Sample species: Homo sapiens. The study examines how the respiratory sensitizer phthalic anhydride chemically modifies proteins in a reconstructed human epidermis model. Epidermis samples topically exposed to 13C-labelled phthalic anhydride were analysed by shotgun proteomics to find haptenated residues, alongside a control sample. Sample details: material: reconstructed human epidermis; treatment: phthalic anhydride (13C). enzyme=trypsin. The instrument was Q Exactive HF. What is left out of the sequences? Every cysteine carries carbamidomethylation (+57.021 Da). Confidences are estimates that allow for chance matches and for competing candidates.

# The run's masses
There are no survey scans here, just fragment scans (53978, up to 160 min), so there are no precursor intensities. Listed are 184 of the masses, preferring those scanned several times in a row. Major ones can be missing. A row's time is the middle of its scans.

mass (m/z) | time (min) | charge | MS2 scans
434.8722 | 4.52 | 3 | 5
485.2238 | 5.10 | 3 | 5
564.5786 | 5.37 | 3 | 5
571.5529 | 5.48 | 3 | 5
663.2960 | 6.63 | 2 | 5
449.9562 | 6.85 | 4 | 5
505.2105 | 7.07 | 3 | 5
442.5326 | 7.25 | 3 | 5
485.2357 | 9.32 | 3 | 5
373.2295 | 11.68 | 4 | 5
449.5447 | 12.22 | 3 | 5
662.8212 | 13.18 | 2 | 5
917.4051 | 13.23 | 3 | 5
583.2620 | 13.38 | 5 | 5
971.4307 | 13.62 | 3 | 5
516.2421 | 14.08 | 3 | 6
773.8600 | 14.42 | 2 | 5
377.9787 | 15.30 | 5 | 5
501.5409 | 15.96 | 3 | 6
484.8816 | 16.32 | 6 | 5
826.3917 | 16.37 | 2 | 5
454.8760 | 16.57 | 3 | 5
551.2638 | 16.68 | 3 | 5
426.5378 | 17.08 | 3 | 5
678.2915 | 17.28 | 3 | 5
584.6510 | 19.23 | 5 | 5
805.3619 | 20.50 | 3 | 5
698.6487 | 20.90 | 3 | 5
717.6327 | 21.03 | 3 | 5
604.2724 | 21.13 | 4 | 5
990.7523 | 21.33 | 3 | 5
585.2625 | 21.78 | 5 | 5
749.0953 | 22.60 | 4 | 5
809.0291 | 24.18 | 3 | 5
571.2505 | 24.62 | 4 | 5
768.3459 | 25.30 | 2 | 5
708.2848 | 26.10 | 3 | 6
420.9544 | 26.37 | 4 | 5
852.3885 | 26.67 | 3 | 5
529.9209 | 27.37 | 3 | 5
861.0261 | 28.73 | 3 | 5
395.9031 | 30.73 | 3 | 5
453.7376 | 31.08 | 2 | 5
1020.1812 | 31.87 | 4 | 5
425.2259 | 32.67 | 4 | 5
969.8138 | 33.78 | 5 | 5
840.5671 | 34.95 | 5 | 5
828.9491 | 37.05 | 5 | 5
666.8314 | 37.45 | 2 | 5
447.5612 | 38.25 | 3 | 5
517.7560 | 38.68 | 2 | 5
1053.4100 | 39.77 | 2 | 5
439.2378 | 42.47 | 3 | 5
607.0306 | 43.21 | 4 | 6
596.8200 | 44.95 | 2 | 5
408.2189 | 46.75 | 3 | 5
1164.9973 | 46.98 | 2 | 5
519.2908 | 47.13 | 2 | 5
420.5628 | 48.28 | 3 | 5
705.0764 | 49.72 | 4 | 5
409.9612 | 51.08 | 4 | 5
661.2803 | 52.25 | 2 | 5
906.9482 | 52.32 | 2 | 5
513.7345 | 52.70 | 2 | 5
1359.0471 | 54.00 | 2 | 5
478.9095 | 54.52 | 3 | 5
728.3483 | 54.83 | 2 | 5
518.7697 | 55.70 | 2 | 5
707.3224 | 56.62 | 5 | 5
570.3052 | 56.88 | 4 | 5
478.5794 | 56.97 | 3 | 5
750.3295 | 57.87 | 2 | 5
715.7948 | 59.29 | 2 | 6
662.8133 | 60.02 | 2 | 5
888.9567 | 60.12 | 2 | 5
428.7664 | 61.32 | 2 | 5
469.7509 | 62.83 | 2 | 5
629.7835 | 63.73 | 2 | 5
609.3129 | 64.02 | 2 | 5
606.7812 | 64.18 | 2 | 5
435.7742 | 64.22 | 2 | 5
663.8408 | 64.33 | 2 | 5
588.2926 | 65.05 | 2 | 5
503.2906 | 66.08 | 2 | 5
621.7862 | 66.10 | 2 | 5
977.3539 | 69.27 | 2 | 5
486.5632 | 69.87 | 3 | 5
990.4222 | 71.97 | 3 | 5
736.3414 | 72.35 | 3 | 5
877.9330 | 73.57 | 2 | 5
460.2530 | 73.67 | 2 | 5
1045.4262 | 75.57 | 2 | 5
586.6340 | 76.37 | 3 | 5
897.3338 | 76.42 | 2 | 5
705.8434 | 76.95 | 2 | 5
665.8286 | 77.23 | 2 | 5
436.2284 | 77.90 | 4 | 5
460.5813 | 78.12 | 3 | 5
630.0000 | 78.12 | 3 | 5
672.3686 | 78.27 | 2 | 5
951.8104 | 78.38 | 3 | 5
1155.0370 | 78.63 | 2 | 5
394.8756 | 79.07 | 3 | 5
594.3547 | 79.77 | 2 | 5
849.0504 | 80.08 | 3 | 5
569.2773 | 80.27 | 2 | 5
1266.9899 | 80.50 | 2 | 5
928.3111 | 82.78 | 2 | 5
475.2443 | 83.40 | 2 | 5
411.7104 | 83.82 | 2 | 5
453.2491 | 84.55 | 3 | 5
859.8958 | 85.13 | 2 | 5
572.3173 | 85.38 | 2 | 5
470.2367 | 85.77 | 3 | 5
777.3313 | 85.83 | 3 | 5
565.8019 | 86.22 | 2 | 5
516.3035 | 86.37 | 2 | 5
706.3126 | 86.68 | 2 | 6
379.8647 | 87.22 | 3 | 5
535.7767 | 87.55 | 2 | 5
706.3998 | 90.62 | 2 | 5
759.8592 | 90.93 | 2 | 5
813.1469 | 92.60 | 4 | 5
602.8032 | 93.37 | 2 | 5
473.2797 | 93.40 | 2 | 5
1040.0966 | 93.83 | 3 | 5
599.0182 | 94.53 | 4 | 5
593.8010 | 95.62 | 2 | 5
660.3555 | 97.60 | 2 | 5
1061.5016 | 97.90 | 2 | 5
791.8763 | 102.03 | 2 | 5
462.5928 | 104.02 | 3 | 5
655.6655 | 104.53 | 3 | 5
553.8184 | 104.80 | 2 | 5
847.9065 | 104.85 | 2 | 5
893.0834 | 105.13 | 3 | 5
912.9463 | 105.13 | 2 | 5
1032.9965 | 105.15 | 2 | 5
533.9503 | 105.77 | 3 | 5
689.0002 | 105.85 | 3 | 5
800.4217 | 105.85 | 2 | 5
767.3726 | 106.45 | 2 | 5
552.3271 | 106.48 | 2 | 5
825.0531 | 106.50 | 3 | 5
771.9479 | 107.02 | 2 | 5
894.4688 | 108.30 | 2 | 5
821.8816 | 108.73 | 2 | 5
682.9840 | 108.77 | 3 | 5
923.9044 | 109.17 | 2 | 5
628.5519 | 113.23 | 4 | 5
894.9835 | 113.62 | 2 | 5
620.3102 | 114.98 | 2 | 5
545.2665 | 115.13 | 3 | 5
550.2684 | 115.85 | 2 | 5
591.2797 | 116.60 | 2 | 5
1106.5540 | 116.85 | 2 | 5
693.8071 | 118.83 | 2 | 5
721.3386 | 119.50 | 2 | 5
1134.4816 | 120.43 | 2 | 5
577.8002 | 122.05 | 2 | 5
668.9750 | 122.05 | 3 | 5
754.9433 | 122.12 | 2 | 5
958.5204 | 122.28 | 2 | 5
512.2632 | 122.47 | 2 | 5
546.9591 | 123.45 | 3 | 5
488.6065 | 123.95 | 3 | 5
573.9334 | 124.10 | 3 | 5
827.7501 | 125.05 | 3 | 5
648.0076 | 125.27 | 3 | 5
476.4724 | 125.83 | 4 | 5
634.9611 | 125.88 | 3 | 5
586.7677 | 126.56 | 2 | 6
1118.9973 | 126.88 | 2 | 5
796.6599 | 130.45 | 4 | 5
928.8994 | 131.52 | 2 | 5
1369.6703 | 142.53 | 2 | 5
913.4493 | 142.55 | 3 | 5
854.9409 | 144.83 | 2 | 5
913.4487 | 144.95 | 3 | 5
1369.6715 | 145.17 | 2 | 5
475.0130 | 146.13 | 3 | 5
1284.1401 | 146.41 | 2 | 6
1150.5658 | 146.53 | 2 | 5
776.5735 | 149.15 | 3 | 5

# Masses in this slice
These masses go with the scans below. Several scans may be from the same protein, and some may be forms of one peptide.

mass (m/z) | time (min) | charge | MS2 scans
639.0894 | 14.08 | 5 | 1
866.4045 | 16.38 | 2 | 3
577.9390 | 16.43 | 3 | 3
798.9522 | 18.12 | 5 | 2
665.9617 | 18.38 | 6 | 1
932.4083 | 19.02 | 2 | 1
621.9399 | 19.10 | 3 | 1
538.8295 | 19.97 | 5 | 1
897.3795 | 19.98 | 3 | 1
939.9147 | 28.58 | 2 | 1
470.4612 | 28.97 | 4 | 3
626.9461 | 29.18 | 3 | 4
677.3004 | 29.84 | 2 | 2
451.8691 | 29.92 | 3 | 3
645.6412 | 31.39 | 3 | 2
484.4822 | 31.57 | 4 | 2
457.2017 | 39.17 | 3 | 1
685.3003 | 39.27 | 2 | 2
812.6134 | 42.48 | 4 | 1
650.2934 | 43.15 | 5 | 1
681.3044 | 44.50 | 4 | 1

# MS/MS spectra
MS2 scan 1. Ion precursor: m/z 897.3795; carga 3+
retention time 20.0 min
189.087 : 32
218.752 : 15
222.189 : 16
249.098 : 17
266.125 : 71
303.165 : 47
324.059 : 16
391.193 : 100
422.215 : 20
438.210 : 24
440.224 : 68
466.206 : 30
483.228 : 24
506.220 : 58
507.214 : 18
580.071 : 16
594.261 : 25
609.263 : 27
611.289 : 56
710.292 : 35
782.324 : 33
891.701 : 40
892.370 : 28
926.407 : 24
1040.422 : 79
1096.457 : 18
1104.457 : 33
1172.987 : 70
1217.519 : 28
Potential peptides: {"TSRHQ[+0.9840]GSSVSQDSDSERHSDDSER": "60%", "TSRHQGSSVSQDSDSERHSDDSER selected as M+1": "20%", "anything else": "20%"}
The extra dalton could be deamidation or an isotope peak.
Peak annotations under the best match: y3 at 391.193; y4 at 506.220; y10 at 1217.519; y10++ at 609.263; y12++ at 710.292; y19++ at 1040.422; b2 at 189.087; b5 at 611.289; b5-NH3 at 594.261; prec-NH3+++ at 891.701

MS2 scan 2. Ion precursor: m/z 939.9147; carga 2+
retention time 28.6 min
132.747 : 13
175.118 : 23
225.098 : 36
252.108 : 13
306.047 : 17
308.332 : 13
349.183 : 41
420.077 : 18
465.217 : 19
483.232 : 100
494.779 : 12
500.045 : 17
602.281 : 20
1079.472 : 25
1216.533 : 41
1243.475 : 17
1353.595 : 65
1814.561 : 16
Potential peptides: {"HSGSRHHEAASWADSSR selected as M+1": "90%"}
Peak annotations: y1 at 175.118; y3 at 349.183; y10 at 1079.472; y11 at 1216.533; y12 at 1353.595; b2 at 225.098

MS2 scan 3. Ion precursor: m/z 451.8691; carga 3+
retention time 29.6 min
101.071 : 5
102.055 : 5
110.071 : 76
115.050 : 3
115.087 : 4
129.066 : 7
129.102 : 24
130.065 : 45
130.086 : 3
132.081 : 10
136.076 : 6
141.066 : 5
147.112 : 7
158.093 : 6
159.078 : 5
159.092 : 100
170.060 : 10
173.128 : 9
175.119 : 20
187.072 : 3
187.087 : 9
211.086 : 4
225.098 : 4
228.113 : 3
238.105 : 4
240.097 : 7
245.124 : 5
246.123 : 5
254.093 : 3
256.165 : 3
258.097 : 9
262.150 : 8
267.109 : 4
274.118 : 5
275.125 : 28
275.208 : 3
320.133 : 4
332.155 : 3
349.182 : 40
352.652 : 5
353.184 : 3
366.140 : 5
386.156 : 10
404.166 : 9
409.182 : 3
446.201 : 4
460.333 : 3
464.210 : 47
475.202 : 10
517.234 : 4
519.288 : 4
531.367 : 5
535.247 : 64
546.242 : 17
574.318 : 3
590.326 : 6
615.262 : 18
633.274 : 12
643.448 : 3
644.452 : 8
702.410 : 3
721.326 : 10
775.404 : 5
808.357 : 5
Potential peptides: {"HHEAASWADSSR": "99%"}
Peak annotations: y1 at 175.119; y2 at 262.150; y3 at 349.182; y4 at 464.210; y5 at 535.247; y6 at 721.326; y7 at 808.357; b2 at 275.125; b3 at 404.166; b4 at 475.202; b4++ at 238.105; b5 at 546.242; b6 at 633.274; y1-NH3 at 158.093; y2-NH3 at 245.124; y3-NH3 at 332.155; y4-H2O at 446.201; y5-H2O at 517.234; y6-NH3++ at 352.652; b3-H2O at 386.156; b6-H2O at 615.262; internal AS-H2O at 141.066; internal AS at 159.078; internal AD at 187.072; internal SW-CO at 246.123; internal HE at 267.109; internal SW at 274.118; internal HEAA at 409.182; E immonium at 102.055; H immonium at 110.071; W immonium at 159.092

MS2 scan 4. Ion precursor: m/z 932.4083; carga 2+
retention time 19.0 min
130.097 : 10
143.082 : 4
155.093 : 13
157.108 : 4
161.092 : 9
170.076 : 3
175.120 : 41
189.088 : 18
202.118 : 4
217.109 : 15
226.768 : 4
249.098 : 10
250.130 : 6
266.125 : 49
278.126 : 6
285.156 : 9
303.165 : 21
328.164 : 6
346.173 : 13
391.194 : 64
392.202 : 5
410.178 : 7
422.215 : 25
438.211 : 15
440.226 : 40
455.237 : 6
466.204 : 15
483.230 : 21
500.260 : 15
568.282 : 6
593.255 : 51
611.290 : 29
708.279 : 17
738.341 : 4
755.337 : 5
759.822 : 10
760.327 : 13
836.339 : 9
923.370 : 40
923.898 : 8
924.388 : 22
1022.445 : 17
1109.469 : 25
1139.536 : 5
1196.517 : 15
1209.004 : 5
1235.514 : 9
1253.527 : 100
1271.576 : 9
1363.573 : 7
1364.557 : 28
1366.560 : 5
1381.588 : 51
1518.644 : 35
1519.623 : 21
Potential peptides: {"TSR[+0.9840]HQGSSVSQDSDSER": "90%"}
Peak annotations: y1 at 175.120; y3 at 391.194; y5 at 593.255; y6 at 708.279; y7 at 836.339; y8 at 923.370; y9 at 1022.445; y10 at 1109.469; y11 at 1196.517; y12 at 1253.527; y13 at 1381.588; y14 at 1518.644; y14++ at 759.822; b2 at 189.088; b3 at 346.173; b4 at 483.230; b5 at 611.290; b7 at 755.337; b12 at 1271.576; y1-H2O at 157.108; y12-H2O at 1235.514; y13-H2O at 1363.573; y13-NH3 at 1364.557; b3-H2O at 328.164; b4-NH3 at 466.204; a2 at 161.092; a4 at 455.237; prec-NH3++ at 923.898; internal HQ at 266.125; internal HQGS at 410.178; y14++ isotope at 760.327

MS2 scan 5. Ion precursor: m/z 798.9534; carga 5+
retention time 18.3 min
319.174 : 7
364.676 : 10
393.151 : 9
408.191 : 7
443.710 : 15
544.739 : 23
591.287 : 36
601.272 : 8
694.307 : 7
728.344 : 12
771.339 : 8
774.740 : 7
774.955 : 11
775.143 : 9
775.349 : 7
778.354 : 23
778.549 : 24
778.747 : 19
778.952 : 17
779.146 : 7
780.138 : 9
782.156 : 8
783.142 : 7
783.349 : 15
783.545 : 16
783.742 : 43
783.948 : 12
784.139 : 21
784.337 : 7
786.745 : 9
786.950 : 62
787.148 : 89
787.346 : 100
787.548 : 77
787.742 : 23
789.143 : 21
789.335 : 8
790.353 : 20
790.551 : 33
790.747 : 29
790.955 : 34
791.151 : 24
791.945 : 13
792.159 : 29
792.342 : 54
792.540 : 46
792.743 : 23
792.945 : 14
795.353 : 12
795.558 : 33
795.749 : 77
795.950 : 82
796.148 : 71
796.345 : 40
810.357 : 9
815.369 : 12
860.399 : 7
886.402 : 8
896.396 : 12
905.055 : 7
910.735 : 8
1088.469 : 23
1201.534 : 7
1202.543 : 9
Potential peptides: {"QGSHHEQSVDRSGHSGSHHSHTTSQGR[+0.9840]SDASHGQSGSR": "25%", "QGSHHEQSVDRSGHSGSHHSHTTSQGRSDASHGQSGSR selected as M+1": "10%", "Q[+0.9840]GSHHEQSVDRSGHSGSHHSHTTSQGRSDASHGQSGSR": "5%", "QGSHHEQSVDR[+0.9840]SGHSGSHHSHTTSQGRSDASHGQSGSR": "5%", "anything else": "55%"}
Peak annotations under the best match: y3 at 319.174; y6 at 591.287; y7 at 728.344; y7++ at 364.676; y8 at 815.369; y8++ at 408.191; y9 at 886.402; y9++ at 443.710; y11 at 1088.469; y11++ at 544.739; y17++ at 860.399; y20+++ at 694.307; y27+++ at 910.735; b4-NH3 at 393.151; prec-H2O^5 at 795.353; prec-NH3^5 at 795.558

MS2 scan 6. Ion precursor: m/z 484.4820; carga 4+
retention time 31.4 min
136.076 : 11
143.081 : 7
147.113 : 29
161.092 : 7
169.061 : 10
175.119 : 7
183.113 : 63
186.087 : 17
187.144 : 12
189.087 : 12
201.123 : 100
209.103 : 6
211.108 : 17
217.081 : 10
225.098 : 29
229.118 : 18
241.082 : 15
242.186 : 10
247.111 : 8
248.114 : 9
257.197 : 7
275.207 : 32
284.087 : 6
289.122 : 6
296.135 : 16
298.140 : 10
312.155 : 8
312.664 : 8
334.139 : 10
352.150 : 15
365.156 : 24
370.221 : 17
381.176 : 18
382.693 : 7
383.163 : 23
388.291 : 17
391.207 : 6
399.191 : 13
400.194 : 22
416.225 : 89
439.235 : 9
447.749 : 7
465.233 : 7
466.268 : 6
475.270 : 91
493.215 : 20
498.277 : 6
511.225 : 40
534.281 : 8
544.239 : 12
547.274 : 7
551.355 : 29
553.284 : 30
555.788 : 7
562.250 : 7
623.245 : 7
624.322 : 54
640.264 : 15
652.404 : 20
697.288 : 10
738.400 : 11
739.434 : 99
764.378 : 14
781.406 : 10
Potential peptides: {"HSASQEGQDTIR[+0.9840]AHPGSR": "90%"}
Peak annotations: y1 at 175.119; y4 at 416.225; y5 at 553.284; y6 at 624.322; y6++ at 312.664; y7 at 781.406; y7++ at 391.207; y8++ at 447.749; y9++ at 498.277; y10++ at 555.788; b2 at 225.098; b3 at 296.135; b4 at 383.163; b5 at 511.225; b6 at 640.264; b7 at 697.288; y7-NH3 at 764.378; y7-NH3++ at 382.693; y8-NH3++ at 439.235; b4-H2O at 365.156; b5-H2O at 493.215; b5-H2O++ at 247.111; b6-NH3 at 623.245

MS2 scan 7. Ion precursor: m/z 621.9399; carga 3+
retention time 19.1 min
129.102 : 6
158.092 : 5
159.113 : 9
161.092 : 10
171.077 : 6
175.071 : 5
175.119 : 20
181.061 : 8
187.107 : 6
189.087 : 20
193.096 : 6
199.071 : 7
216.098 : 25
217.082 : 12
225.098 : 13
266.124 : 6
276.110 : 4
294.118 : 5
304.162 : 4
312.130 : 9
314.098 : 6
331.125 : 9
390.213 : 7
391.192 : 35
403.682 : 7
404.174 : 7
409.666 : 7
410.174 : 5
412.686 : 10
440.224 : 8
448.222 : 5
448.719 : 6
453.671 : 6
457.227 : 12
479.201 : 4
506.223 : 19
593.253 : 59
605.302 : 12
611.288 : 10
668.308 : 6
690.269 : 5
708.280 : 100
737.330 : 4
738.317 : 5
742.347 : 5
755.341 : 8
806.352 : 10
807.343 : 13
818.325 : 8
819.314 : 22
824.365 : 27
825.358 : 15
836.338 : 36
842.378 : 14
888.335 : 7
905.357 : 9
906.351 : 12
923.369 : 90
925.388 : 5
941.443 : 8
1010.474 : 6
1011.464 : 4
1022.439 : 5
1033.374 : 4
The same neutral mass as scan 4, in a different charge state and at about the same time. Shared peaks include that scan's b7, y1, y3, y5, y6, y7, y8 and y9.
Potential peptides: {"TSR[+0.9840]HQGSSVSQDSDSER": "90%"}
Peak annotations: y1 at 175.119; y2 at 304.162; y3 at 391.192; y4 at 506.223; y5 at 593.253; y6 at 708.280; y7 at 836.338; y8 at 923.369; y9 at 1022.439; b2 at 189.087; b5 at 611.288; b6 at 668.308; b7 at 755.341; b8 at 842.378; b9 at 941.443; y1-NH3 at 158.092; y6-H2O at 690.269; y7-H2O at 818.325; y7-NH3 at 819.314; y7-H2O++ at 409.666; y8-H2O at 905.357; y8-NH3 at 906.351; y8-NH3++ at 453.671; b2-H2O at 171.077; b7-H2O at 737.330; b7-NH3 at 738.317; b8-H2O at 824.365; b8-H2O++ at 412.686; b10-H2O at 1010.474; a2 at 161.092; internal SV-CO at 159.113; internal SS at 175.071; internal SV at 187.107; internal SE-H2O at 199.071; internal SQ at 216.098; internal SE at 217.082; internal HQ at 266.124; internal SQD at 331.125

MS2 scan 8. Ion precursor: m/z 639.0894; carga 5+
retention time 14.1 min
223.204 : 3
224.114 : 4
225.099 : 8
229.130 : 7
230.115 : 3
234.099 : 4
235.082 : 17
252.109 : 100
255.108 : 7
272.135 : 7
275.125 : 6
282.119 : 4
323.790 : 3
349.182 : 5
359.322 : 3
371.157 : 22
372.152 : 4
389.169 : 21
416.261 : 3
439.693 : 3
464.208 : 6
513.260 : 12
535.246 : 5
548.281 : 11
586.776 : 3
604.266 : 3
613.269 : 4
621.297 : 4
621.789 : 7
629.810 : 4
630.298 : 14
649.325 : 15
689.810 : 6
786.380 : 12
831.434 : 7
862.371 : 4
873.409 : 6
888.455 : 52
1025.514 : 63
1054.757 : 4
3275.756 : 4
Potential peptides: {"GGRQGSHHEQ[+0.9840]SVDRSGHSGSHHSHTTSQGR": "20%", "GGRQ[+0.9840]GSHHEQSVDRSGHSGSHHSHTTSQGR": "20%", "GGRQGSHHEQSVDRSGHSGSHHSHTTSQGR selected as M+1": "15%", "anything else": "45%"}
The extra dalton could be deamidation or an isotope peak.
Peak annotations under the best match: y5 at 548.281; y6 at 649.325; y7 at 786.380; y8 at 873.409; y13++ at 689.810; b6++ at 272.135

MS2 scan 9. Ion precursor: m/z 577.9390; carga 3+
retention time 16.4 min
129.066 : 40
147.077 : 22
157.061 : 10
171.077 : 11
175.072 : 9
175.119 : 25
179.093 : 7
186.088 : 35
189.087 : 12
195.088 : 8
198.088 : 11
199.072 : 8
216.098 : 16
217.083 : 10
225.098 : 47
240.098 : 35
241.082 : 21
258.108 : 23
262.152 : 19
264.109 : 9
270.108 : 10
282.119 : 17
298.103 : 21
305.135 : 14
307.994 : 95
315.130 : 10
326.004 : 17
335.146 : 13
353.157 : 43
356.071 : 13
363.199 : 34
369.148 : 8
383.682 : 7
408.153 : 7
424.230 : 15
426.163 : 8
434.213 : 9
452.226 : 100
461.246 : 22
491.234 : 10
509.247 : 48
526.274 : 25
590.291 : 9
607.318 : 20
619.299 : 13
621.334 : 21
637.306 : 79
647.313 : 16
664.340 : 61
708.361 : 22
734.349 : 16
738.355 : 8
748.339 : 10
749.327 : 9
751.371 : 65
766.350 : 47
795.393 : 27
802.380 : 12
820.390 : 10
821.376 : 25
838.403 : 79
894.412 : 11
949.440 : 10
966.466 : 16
Potential peptides: {"HSQVGQEQSSGSR[+0.9840]TSR": "90%"}
Peak annotations: y1 at 175.119; y2 at 262.152; y3 at 363.199; y5 at 607.318; y6 at 664.340; y7 at 751.371; y8 at 838.403; y9 at 966.466; b2 at 225.098; b3 at 353.157; b4 at 452.226; b5 at 509.247; b6 at 637.306; b7 at 766.350; b7++ at 383.682; b8 at 894.412; y5-NH3 at 590.291; y6-NH3 at 647.313; y7-NH3 at 734.349; y8-H2O at 820.390; y8-NH3 at 821.376; y9-NH3 at 949.440; b3-H2O at 335.146; b4-H2O at 434.213; b5-H2O at 491.234; b6-H2O at 619.299; b7-H2O at 748.339; b7-NH3 at 749.327; a4 at 424.230; a7 at 738.355; internal SS-CO at 147.077; internal SS-H2O at 157.061; internal TS-H2O at 171.077; internal SS at 175.072; internal GQ at 186.088; internal TS at 189.087; internal SQ-H2O at 198.088; internal SQ at 216.098; internal QE-H2O at 240.098; internal QE at 258.108; internal GQE at 315.130

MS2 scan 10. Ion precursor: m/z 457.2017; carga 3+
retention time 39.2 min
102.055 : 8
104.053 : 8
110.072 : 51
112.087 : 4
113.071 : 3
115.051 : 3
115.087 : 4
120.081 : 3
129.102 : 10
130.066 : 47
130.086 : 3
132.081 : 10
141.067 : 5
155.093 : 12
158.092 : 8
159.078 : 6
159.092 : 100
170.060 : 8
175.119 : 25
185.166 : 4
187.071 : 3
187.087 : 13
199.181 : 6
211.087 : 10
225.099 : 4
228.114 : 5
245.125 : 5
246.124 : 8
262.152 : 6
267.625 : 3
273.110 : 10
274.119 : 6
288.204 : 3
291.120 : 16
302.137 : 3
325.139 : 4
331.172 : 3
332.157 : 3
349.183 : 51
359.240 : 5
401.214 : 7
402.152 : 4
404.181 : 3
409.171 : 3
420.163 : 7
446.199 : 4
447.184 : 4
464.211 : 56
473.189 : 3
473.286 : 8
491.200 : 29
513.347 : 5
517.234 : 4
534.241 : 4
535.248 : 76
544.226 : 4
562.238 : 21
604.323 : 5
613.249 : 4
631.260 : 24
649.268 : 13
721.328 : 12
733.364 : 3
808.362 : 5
Potential peptides: {"HH[+15.9949]EAASWADSSR": "45%", "H[+15.9949]HEAASWADSSR": "30%", "anything else": "25%"}
Positional isomers that this scan does not fully resolve.
Peak annotations under the best match: y1 at 175.119; y2 at 262.152; y3 at 349.183; y4 at 464.211; y5 at 535.248; y6 at 721.328; y7 at 808.362; b2 at 291.120; b3 at 420.163; b4 at 491.200; b5 at 562.238; b6 at 649.268; b6++ at 325.139; y1-NH3 at 158.092; y2-NH3 at 245.125; y3-H2O at 331.172; y3-NH3 at 332.157; y4-H2O at 446.199; y4-NH3 at 447.184; y5-H2O at 517.234; b2-H2O at 273.110; b3-H2O at 402.152; b4-H2O at 473.189; b5-H2O at 544.226; b6-H2O at 631.260; b7-H2O++ at 409.171; a5 at 534.241; internal AS-H2O at 141.067; internal AS at 159.078; internal AD at 187.071; internal SW-CO at 246.124; internal SW at 274.119; E immonium at 102.055; H immonium at 110.072; R-NH3 immonium at 112.087; W immonium at 159.092

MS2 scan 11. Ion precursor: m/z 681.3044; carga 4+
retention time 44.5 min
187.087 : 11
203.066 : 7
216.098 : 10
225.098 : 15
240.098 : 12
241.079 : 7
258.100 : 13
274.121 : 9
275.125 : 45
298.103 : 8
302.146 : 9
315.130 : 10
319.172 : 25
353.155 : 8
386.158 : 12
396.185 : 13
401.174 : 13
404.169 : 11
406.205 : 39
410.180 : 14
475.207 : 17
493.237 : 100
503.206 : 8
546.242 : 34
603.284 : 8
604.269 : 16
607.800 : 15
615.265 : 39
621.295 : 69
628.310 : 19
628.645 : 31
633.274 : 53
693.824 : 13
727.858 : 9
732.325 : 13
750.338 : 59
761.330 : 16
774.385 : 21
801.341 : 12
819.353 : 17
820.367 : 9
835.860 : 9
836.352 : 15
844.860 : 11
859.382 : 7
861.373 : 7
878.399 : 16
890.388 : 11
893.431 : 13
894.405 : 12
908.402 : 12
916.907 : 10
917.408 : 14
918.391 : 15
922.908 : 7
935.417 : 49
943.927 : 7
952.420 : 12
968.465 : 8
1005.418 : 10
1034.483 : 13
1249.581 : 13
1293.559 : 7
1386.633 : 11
Against scan 3, the neutral mass is about 1368.60 Da heavier. Shared peaks include that scan's b2, b3, b4, b5 and b6.
Potential peptides: {"HHEAASWADSSR[+0.9840]HSQVGQEQSSGSR": "90%"}
Peak annotations: y3 at 319.172; y4 at 406.205; y5 at 493.237; y6 at 621.295; y7 at 750.338; y8 at 878.399; y9 at 935.417; y10 at 1034.483; y12 at 1249.581; y13 at 1386.633; y13++ at 693.824; y17++ at 916.907; y18++ at 952.420; b2 at 275.125; b3 at 404.169; b4 at 475.207; b5 at 546.242; b6 at 633.274; b7 at 819.353; b7++ at 410.180; b8 at 890.388; b9 at 1005.418; b9++ at 503.206; b15++ at 844.860; b16++ at 894.405; b17++ at 922.908; y3-NH3 at 302.146; y6-H2O at 603.284; y6-NH3 at 604.269; y7-H2O at 732.325; y8-NH3 at 861.373; y9-H2O at 917.408; y9-NH3 at 918.391; y17-NH3++ at 908.402; b3-H2O at 386.158; b6-H2O at 615.265; b7-H2O at 801.341; b7-H2O++ at 401.174; b15-H2O++ at 835.860; b15-NH3++ at 836.352; internal DS at 203.066; internal SQ at 216.098; internal HS at 225.098; internal SW at 274.121; internal GQE at 315.130; internal HSQ at 353.155

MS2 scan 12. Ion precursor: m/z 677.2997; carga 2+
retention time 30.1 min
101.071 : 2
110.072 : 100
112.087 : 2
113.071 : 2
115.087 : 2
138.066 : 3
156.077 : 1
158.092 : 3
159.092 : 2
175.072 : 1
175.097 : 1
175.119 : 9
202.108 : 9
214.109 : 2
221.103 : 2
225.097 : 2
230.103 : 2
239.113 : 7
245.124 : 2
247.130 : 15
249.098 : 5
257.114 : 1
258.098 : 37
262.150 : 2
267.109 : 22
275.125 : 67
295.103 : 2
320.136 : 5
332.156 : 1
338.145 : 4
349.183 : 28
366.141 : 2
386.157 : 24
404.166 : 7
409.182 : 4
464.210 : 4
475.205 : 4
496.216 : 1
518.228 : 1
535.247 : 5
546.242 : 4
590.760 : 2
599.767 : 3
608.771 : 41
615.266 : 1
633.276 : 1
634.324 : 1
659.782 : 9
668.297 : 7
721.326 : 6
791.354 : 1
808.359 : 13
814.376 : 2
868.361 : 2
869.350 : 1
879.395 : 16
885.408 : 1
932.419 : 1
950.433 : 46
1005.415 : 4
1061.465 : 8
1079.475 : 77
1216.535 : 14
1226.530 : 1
The same neutral mass as scan 3, at another charge and at about the same time. Shared peaks include scan 3's b6, y1, y2, y3, y4, y5, y6 and y7.
Potential peptides: {"HHEAASWADSSR": "99%"}
Peak annotations: y1 at 175.119; y2 at 262.150; y3 at 349.183; y4 at 464.210; y5 at 535.247; y6 at 721.326; y7 at 808.359; y8 at 879.395; y9 at 950.433; y10 at 1079.475; y11 at 1216.535; y11++ at 608.771; b2 at 275.125; b3 at 404.166; b4 at 475.205; b5 at 546.242; b6 at 633.276; b9 at 1005.415; y1-NH3 at 158.092; y2-NH3 at 245.124; y3-NH3 at 332.156; y9-H2O at 932.419; y10-H2O at 1061.465; y11-H2O++ at 599.767; b2-H2O at 257.114; b3-H2O at 386.157; b6-H2O at 615.266; a2 at 247.130; prec-H2O++ at 668.297; internal SS at 175.072; internal HE-CO at 239.113; internal HE-H2O at 249.098; internal HE at 267.109; internal HEA-H2O at 320.136; internal HEA at 338.145; internal HEAA at 409.182; H immonium at 110.072; R-NH3 immonium at 112.087; W immonium at 159.092

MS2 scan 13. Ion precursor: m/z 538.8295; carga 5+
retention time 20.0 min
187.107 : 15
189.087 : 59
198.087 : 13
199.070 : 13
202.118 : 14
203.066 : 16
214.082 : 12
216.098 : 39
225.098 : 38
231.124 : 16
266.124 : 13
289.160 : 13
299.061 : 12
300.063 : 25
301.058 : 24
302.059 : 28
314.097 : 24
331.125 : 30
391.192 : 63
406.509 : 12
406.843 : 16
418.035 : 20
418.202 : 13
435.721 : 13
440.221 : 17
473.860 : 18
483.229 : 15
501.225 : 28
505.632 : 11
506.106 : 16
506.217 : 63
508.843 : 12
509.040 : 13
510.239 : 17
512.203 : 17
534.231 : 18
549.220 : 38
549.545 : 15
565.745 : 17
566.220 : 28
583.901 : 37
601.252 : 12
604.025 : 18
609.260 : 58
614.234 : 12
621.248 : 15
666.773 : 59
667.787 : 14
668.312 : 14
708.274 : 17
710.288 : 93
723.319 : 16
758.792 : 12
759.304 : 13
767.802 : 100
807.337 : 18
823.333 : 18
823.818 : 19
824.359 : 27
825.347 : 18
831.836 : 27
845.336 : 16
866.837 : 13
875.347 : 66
Compared with scan 7, the neutral mass is about 826.31 Da heavier. The peaks in common include that scan's b2, b6, y3 and y4.
Potential peptides: {"TSRHQ[+0.9840]GSSVSQDSDSERHSDDSER": "85%", "anything else": "15%"}
Peak annotations: y3 at 391.192; y4 at 506.217; y5 at 621.248; y6 at 708.274; y7 at 845.336; y8++ at 501.225; y9++ at 565.745; y10++ at 609.260; y10+++ at 406.509; y11++ at 666.773; y12++ at 710.288; y12+++ at 473.860; y13++ at 767.802; y13+++ at 512.203; y14++ at 831.836; y15++ at 875.347; y15+++ at 583.901; b2 at 189.087; b6 at 668.312; y13-H2O++ at 758.792; y15-NH3++ at 866.837; b8-H2O at 824.359; b8-NH3 at 825.347; internal SV at 187.107; internal SQ-H2O at 198.087; internal DS at 203.066; internal SQ at 216.098; internal HS at 225.098; internal SQD at 331.125; internal SRHQ[+0.9840] at 510.239; y10+++ isotope at 406.843

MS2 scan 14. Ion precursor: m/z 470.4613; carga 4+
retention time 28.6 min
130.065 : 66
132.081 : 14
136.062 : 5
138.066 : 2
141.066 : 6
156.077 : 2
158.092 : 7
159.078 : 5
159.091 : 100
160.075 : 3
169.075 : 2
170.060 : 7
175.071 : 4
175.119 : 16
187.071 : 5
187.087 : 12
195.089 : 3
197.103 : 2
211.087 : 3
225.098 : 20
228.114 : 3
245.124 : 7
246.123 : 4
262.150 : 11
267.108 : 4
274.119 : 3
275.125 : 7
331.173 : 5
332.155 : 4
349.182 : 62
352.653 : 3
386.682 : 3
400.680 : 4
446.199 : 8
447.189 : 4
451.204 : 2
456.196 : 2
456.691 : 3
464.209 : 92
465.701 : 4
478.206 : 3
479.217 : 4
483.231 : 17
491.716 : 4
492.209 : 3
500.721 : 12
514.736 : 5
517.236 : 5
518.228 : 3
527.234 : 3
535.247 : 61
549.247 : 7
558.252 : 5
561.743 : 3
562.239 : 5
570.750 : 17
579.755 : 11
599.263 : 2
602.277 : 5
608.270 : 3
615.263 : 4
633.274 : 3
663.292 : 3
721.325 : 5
Against scan 3, this peptide measures about 525.23 Da heavier. The peaks in common include scan 3's y1, y2, y3, y4, y5 and y6. Moved by the same mass, divided by the ion's charge: that scan's b4++ to 500.721 (b9++ here).
Potential peptides: {"HSGSR[+0.9840]HHEAASWADSSR": "65%", "anything else": "35%"}
Peak annotations: y1 at 175.119; y2 at 262.150; y3 at 349.182; y4 at 464.209; y5 at 535.247; y6 at 721.325; b2 at 225.098; b6 at 663.292; b6++ at 332.155; b7++ at 400.680; b9++ at 500.721; b11++ at 579.755; y1-NH3 at 158.092; y2-NH3 at 245.124; y3-H2O at 331.173; y4-H2O at 446.199; y5-H2O at 517.236; y6-NH3++ at 352.653; b8-H2O++ at 456.196; b8-NH3++ at 456.691; b9-H2O++ at 491.716; b9-NH3++ at 492.209; b10-H2O++ at 527.234; b11-H2O++ at 570.750; a2 at 197.103; internal AS-H2O at 141.066; internal AS at 159.078; internal SS at 175.071; internal AD at 187.071; internal SW-CO at 246.123; internal HE at 267.108; internal SW at 274.119; internal HH at 275.125; W immonium at 159.091

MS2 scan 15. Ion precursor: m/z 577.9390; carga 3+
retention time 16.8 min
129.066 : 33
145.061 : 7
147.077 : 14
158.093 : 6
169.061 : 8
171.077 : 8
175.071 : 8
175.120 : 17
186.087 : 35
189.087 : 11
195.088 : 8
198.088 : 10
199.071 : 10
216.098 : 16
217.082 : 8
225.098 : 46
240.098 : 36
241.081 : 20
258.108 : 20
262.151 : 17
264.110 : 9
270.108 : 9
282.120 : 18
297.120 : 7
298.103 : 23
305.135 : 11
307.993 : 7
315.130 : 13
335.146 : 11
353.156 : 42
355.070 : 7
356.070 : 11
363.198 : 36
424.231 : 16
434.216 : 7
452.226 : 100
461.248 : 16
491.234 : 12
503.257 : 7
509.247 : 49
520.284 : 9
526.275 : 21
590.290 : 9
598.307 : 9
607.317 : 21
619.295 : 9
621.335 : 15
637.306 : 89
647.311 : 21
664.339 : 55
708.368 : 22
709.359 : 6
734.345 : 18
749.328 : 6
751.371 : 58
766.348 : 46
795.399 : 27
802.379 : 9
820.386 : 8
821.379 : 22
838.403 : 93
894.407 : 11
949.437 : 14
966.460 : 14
The same precursor as scan 9 and at about the same time. The peaks in common include that scan's y1, y2, y3, y5, y6, y7, y8 and y9.
Potential peptides: {"HSQVGQEQSSGSR[+0.9840]TSR": "90%"}
Peak annotations: y1 at 175.120; y2 at 262.151; y3 at 363.198; y4 at 520.284; y5 at 607.317; y6 at 664.339; y7 at 751.371; y8 at 838.403; y9 at 966.460; b2 at 225.098; b3 at 353.156; b4 at 452.226; b5 at 509.247; b6 at 637.306; b7 at 766.348; b8 at 894.407; y1-NH3 at 158.093; y4-NH3 at 503.257; y5-NH3 at 590.290; y6-NH3 at 647.311; y7-NH3 at 734.345; y8-H2O at 820.386; y8-NH3 at 821.379; y9-NH3 at 949.437; b3-H2O at 335.146; b4-H2O at 434.216; b5-H2O at 491.234; b6-H2O at 619.295; b7-NH3 at 749.328; a4 at 424.231; internal SG at 145.061; internal SS-CO at 147.077; internal TS-H2O at 171.077; internal SS at 175.071; internal GQ at 186.087; internal TS at 189.087; internal SQ-H2O at 198.088; internal SQ at 216.098; internal QE-H2O at 240.098; internal QE at 258.108; internal GQE-H2O at 297.120; internal GQE at 315.130

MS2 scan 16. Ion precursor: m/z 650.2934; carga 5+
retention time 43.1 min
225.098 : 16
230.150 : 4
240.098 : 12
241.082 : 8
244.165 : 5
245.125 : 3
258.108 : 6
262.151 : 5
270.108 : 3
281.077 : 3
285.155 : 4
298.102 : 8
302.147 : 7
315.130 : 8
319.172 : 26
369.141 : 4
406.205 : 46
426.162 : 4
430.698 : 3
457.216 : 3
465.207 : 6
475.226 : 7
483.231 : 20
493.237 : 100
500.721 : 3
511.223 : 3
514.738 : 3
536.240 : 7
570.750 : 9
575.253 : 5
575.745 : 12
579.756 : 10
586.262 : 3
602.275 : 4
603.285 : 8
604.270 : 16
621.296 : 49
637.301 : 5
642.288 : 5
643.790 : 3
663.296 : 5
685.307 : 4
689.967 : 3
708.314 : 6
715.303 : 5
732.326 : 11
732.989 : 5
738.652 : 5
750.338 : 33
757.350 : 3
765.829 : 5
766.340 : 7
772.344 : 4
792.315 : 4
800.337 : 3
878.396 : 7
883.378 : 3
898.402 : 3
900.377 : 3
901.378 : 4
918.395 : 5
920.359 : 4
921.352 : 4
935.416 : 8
Potential peptides: {"HSGSRHHEAASWADSSRHSQ[+0.9840]VGQEQSSGSR selected as M+1": "60%", "HSGSRHHEAASWADSSRHSQVGQEQSSGSR selected as M+2": "30%"}
The extra dalton could be deamidation or an isotope peak.
Peak annotations under the best match: y2 at 262.151; y3 at 319.172; y4 at 406.205; y5 at 493.237; y6 at 621.296; y7 at 750.338; y8 at 878.396; y9 at 935.416; b2 at 225.098; y2-NH3 at 245.125; y3-NH3 at 302.147; y5-H2O at 475.226; y6-H2O at 603.285; y6-NH3 at 604.270; y7-H2O at 732.326; y8-H2O++ at 430.698; y9-NH3 at 918.395; y13-H2O++ at 685.307; b11-NH3++ at 570.750; b12-H2O++ at 663.296; b15-NH3++ at 800.337; internal QE-H2O at 240.098; internal QE at 258.108; internal VGQ at 285.155; internal GQE at 315.130

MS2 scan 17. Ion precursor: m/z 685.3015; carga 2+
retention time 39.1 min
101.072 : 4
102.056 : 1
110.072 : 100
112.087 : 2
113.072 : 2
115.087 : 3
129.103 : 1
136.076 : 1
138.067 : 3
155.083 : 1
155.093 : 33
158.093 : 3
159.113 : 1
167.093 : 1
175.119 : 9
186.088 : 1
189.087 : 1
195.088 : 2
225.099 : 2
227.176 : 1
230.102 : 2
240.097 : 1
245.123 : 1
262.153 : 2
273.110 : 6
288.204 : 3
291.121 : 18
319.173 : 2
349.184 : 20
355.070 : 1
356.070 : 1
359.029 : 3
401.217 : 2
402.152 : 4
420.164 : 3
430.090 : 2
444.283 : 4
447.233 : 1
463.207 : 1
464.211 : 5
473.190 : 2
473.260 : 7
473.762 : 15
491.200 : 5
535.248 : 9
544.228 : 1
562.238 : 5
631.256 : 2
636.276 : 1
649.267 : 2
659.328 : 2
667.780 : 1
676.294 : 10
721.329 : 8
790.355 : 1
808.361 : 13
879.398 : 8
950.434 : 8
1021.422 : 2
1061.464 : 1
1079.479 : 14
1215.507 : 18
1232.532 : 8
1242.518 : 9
Against scan 3, this peptide measures about 16.00 Da heavier. The peaks in common include that scan's y1, y2, y3, y4, y5, y6 and y7. Moved by the same mass: that scan's b2 to 291.121, b3 to 420.164, b4 to 491.200, b5 to 562.238, b6 to 649.267.
Potential peptides: {"HH[+15.9949]EAASWADSSR": "85%", "anything else": "15%"}
Peak annotations: y1 at 175.119; y2 at 262.153; y3 at 349.184; y4 at 464.211; y5 at 535.248; y6 at 721.329; y7 at 808.361; y8 at 879.398; y9 at 950.434; y10 at 1079.479; y11 at 1232.532; b2 at 291.121; b3 at 420.164; b4 at 491.200; b5 at 562.238; b6 at 649.267; b9 at 1021.422; y1-NH3 at 158.093; y2-NH3 at 245.123; y7-H2O at 790.355; y10-H2O at 1061.464; y11-NH3 at 1215.507; b2-H2O at 273.110; b3-H2O at 402.152; b4-H2O at 473.190; b5-H2O at 544.228; b6-H2O at 631.256; a4 at 463.207; prec-H2O++ at 676.294; E immonium at 102.056; H immonium at 110.072; R-NH3 immonium at 112.087

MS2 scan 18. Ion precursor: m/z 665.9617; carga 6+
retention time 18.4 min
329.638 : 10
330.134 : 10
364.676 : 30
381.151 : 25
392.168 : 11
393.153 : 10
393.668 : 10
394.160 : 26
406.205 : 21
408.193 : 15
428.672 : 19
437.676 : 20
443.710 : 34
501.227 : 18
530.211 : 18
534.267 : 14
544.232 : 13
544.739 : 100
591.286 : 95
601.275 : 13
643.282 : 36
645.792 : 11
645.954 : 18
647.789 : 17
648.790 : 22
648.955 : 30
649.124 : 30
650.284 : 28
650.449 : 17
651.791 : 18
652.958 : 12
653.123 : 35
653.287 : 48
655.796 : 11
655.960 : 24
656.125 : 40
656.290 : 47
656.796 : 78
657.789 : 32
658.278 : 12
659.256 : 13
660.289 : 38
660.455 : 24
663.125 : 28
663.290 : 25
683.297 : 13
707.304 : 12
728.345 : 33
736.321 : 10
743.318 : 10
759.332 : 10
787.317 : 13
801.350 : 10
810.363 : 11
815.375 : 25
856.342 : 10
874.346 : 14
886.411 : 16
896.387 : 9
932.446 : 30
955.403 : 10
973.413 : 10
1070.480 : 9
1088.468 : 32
Potential peptides: {"QGSHHEQSVDRSGHSGSHHSHTTSQGR[+0.9840]SDASHGQSGSR": "35%", "anything else": "65%"}
Peak annotations: y4 at 406.205; y5 at 534.267; y6 at 591.286; y7 at 728.345; y7++ at 364.676; y8 at 815.375; y8++ at 408.193; y9 at 886.411; y9++ at 443.710; y10++ at 501.227; y11 at 1088.468; y11++ at 544.739; y13++ at 651.791; y15++ at 759.332; b19+++ at 683.297; y13-NH3++ at 643.282; y14-NH3++ at 707.304; y16-NH3++ at 801.350; b4-H2O at 392.168; b4-NH3 at 393.153; b5-NH3 at 530.211; b6-H2O at 658.278; b6-NH3 at 659.256; b6-H2O++ at 329.638; b6-NH3++ at 330.134; b7-NH3 at 787.317; b7-H2O++ at 393.668; b7-NH3++ at 394.160; b8-NH3 at 874.346; b8-NH3++ at 437.676; b9-NH3 at 973.413; b10-H2O++ at 544.232; prec-NH3^6 at 663.125; prec-NH3^6 isotope at 663.290

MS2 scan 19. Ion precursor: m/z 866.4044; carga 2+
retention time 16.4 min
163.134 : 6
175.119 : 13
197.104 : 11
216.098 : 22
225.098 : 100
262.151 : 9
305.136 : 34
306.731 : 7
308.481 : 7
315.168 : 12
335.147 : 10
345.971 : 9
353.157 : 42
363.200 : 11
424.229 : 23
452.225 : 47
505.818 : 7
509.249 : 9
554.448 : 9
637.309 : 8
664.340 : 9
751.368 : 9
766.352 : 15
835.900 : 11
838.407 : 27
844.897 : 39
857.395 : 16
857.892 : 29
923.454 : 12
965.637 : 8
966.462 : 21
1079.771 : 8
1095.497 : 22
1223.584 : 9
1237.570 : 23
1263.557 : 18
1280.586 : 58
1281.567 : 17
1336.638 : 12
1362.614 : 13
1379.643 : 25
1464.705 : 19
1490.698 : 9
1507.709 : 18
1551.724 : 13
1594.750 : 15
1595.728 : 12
The same neutral mass as scan 9, in a different charge state and at about the same time. Shared peaks include that scan's b7, y1, y2, y3, y6, y7, y8 and y9.
Potential peptides: {"HSQVGQEQSSGSR[+0.9840]TSR": "90%"}
Peak annotations: y1 at 175.119; y2 at 262.151; y3 at 363.200; y6 at 664.340; y7 at 751.368; y8 at 838.407; y9 at 966.462; y10 at 1095.497; y11 at 1223.584; y12 at 1280.586; y13 at 1379.643; y14 at 1507.709; y15 at 1594.750; b2 at 225.098; b3 at 353.157; b4 at 452.225; b5 at 509.249; b6 at 637.309; b7 at 766.352; y12-NH3 at 1263.557; y13-NH3 at 1362.614; y14-NH3 at 1490.698; b3-H2O at 335.147; a2 at 197.104; a4 at 424.229; prec-H2O++ at 857.395; prec-NH3++ at 857.892; internal SQ at 216.098; internal SQV at 315.168

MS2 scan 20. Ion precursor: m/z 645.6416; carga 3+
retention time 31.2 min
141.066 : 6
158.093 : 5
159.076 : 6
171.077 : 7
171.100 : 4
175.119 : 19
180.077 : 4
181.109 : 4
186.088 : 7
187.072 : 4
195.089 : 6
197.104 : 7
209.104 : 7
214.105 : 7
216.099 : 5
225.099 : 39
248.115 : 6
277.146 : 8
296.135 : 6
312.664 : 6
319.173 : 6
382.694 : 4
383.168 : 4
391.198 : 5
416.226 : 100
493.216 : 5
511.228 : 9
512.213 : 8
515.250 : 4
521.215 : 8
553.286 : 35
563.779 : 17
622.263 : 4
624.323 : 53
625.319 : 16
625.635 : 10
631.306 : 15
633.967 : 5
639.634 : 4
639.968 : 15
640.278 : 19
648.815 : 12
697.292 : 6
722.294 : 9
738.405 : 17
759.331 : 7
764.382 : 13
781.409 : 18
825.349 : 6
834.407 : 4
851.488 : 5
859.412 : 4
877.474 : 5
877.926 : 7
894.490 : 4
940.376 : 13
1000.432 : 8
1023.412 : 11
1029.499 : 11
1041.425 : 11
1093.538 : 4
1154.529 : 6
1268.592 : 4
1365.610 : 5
The same neutral mass as scan 6, in a different charge state and at about the same time. Recurring here: that scan's b5, b7, y1, y4, y5, y6, y6++ and y7.
Potential peptides: {"HSASQEGQDTIR[+0.9840]AHPGSR": "90%"}
Peak annotations: y1 at 175.119; y3 at 319.173; y4 at 416.226; y5 at 553.286; y5++ at 277.146; y6 at 624.323; y6++ at 312.664; y7 at 781.409; y8 at 894.490; b2 at 225.099; b3 at 296.135; b4 at 383.168; b5 at 511.228; b7 at 697.292; b8 at 825.349; b9 at 940.376; b10 at 1041.425; b10++ at 521.215; y1-NH3 at 158.093; y7-NH3 at 764.382; y7-NH3++ at 382.694; y8-NH3 at 877.474; y10-NH3 at 1093.538; b5-H2O at 493.216; b6-H2O at 622.263; b10-H2O at 1023.412; b10-H2O++ at 512.213; b13-NH3 at 1365.610; a2 at 197.104; prec-H2O+++ at 639.634; prec-NH3+++ at 639.968; internal SA-H2O at 141.066; internal SA at 159.076; internal AH-CO at 181.109; internal GQ at 186.088; internal EG at 187.072; internal AH at 209.104; internal SQ at 216.099

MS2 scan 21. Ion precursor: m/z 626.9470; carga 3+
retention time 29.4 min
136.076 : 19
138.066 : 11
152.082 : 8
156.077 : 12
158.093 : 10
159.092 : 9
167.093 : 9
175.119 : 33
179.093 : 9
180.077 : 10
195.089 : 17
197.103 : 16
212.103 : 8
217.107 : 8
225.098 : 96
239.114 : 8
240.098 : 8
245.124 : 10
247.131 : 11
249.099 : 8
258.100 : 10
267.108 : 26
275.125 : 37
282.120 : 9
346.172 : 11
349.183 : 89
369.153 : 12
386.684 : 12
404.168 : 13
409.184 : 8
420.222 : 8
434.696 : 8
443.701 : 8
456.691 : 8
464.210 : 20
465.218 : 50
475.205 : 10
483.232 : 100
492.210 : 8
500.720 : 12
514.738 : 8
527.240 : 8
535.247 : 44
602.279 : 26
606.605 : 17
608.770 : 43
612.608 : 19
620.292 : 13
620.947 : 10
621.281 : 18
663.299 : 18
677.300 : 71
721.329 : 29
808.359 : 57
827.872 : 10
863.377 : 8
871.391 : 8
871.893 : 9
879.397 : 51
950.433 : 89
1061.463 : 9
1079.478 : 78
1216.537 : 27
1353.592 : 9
Compared with scan 3, the neutral mass is about 525.23 Da heavier. Shared peaks include that scan's y1, y3, y4, y5, y6 and y7. Moved by the same mass, divided by the ion's charge: scan 3's b4++ to 500.720 (b9++ here).
Potential peptides: {"HSGSR[+0.9840]HHEAASWADSSR": "90%"}
Peak annotations: y1 at 175.119; y3 at 349.183; y4 at 464.210; y5 at 535.247; y6 at 721.329; y7 at 808.359; y8 at 879.397; y9 at 950.433; y10 at 1079.478; y11 at 1216.537; y11++ at 608.770; y12 at 1353.592; y12++ at 677.300; y15++ at 827.872; y16++ at 871.391; b2 at 225.098; b3 at 282.120; b4 at 369.153; b6 at 663.299; b9++ at 500.720; y1-NH3 at 158.093; y2-NH3 at 245.124; y10-H2O at 1061.463; b8-NH3++ at 456.691; b9-NH3++ at 492.210; b10-H2O++ at 527.240; a2 at 197.103; prec-H2O+++ at 620.947; internal HE-CO at 239.114; internal HH-CO at 247.131; internal HE-H2O at 249.099; internal HE at 267.108; internal HH at 275.125; internal HHE at 404.168; internal HEAA at 409.184; internal HHEA at 475.205; W immonium at 159.092; prec-H2O+++ isotope at 621.281; y16++ isotope at 871.893

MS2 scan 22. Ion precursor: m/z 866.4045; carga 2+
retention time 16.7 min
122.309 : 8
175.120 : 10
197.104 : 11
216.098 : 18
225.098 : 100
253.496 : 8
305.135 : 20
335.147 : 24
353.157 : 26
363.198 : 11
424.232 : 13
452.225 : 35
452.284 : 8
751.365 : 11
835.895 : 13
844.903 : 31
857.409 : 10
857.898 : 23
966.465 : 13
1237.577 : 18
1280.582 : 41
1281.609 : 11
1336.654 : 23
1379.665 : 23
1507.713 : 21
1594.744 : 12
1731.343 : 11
The same precursor as scan 19 and at about the same time. Recurring here: that scan's y1, y3, y7, y9, y12, y13, y14 and y15.
Potential peptides: {"HSQVGQEQSSGSR[+0.9840]TSR": "90%"}
Peak annotations: y1 at 175.120; y3 at 363.198; y7 at 751.365; y9 at 966.465; y12 at 1280.582; y13 at 1379.665; y14 at 1507.713; y15 at 1594.744; b2 at 225.098; b3 at 353.157; b4 at 452.225; b3-H2O at 335.147; a2 at 197.104; a4 at 424.232; prec-H2O++ at 857.409; prec-NH3++ at 857.898; internal SQ at 216.098

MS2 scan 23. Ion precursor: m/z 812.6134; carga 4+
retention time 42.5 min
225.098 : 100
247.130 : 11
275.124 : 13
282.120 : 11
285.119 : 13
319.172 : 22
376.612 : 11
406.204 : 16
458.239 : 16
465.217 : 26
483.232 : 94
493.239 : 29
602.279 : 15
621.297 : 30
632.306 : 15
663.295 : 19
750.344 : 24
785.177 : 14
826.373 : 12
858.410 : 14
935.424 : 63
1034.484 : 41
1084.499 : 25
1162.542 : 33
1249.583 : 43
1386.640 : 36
Potential peptides: {"HSGSRHHEAASWADSSRHSQVGQEQSSGSR selected as M+2": "80%", "HSGSRHHEAASWADSSRHSQ[+0.9840]VGQEQSSGSR selected as M+1": "10%"}
The extra dalton could be deamidation or an isotope peak.
Peak annotations under the best match: y3 at 319.172; y4 at 406.204; y5 at 493.239; y6 at 621.297; y7 at 750.344; y9 at 935.424; y10 at 1034.484; y11 at 1162.542; y12 at 1249.583; y13 at 1386.640; b2 at 225.098; b3 at 282.120; b12-H2O++ at 663.295; internal HH-CO at 247.130; internal HH at 275.124

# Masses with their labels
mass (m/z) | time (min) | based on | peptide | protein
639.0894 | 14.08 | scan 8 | GGRQGSHHEQ[+0.9840]SVDRSGHSGSHHSHTTSQGR (only a guess) | FLG, if the peptide is right
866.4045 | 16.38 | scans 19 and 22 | HSQVGQEQSSGSR[+0.9840]TSR | FLG
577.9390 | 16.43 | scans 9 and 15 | HSQVGQEQSSGSR[+0.9840]TSR | FLG
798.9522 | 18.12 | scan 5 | QGSHHEQSVDRSGHSGSHHSHTTSQGR[+0.9840]SDASHGQSGSR (only a guess) | FLG, if the peptide is right
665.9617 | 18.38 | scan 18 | QGSHHEQSVDRSGHSGSHHSHTTSQGR[+0.9840]SDASHGQSGSR (only a guess) | FLG, if the peptide is right
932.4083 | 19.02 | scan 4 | TSR[+0.9840]HQGSSVSQDSDSER | FLG
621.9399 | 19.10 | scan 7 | TSR[+0.9840]HQGSSVSQDSDSER | FLG
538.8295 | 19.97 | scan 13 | TSRHQ[+0.9840]GSSVSQDSDSERHSDDSER | FLG
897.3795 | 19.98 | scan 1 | TSRHQ[+0.9840]GSSVSQDSDSERHSDDSER (uncertain) | FLG
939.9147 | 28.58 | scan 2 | HSGSRHHEAASWADSSR selected as M+1 | FLG
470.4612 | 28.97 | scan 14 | HSGSR[+0.9840]HHEAASWADSSR (uncertain) | FLG, if the peptide is right
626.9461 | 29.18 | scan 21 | HSGSR[+0.9840]HHEAASWADSSR | FLG
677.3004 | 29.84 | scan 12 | HHEAASWADSSR | FLG
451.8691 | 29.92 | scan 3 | HHEAASWADSSR | FLG
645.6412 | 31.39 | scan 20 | HSASQEGQDTIR[+0.9840]AHPGSR | FLG
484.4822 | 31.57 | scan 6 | HSASQEGQDTIR[+0.9840]AHPGSR | FLG
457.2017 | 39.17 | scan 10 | HH[+15.9949]EAASWADSSR (only a guess) | FLG, if the peptide is right
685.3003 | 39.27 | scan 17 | HH[+15.9949]EAASWADSSR | FLG
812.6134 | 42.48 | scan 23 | HSGSRHHEAASWADSSRHSQVGQEQSSGSR selected as M+2 (uncertain) | FLG
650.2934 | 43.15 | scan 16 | HSGSRHHEAASWADSSRHSQ[+0.9840]VGQEQSSGSR selected as M+1 (uncertain) | FLG
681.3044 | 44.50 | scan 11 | HHEAASWADSSR[+0.9840]HSQVGQEQSSGSR | FLG

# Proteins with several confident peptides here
- Scans 1, 2, 3, 4, 6, 7, 9, 11, 12, 13, 15, 16, 17, 19, 20, 21, 22 and 23: 8 peptides of Filaggrin (FLG, P20930). These scans cover residues 1155-1172 and 1232-1285 of its 4061 residues. Scans 5, 8, 10, 14 and 18 may belong here too.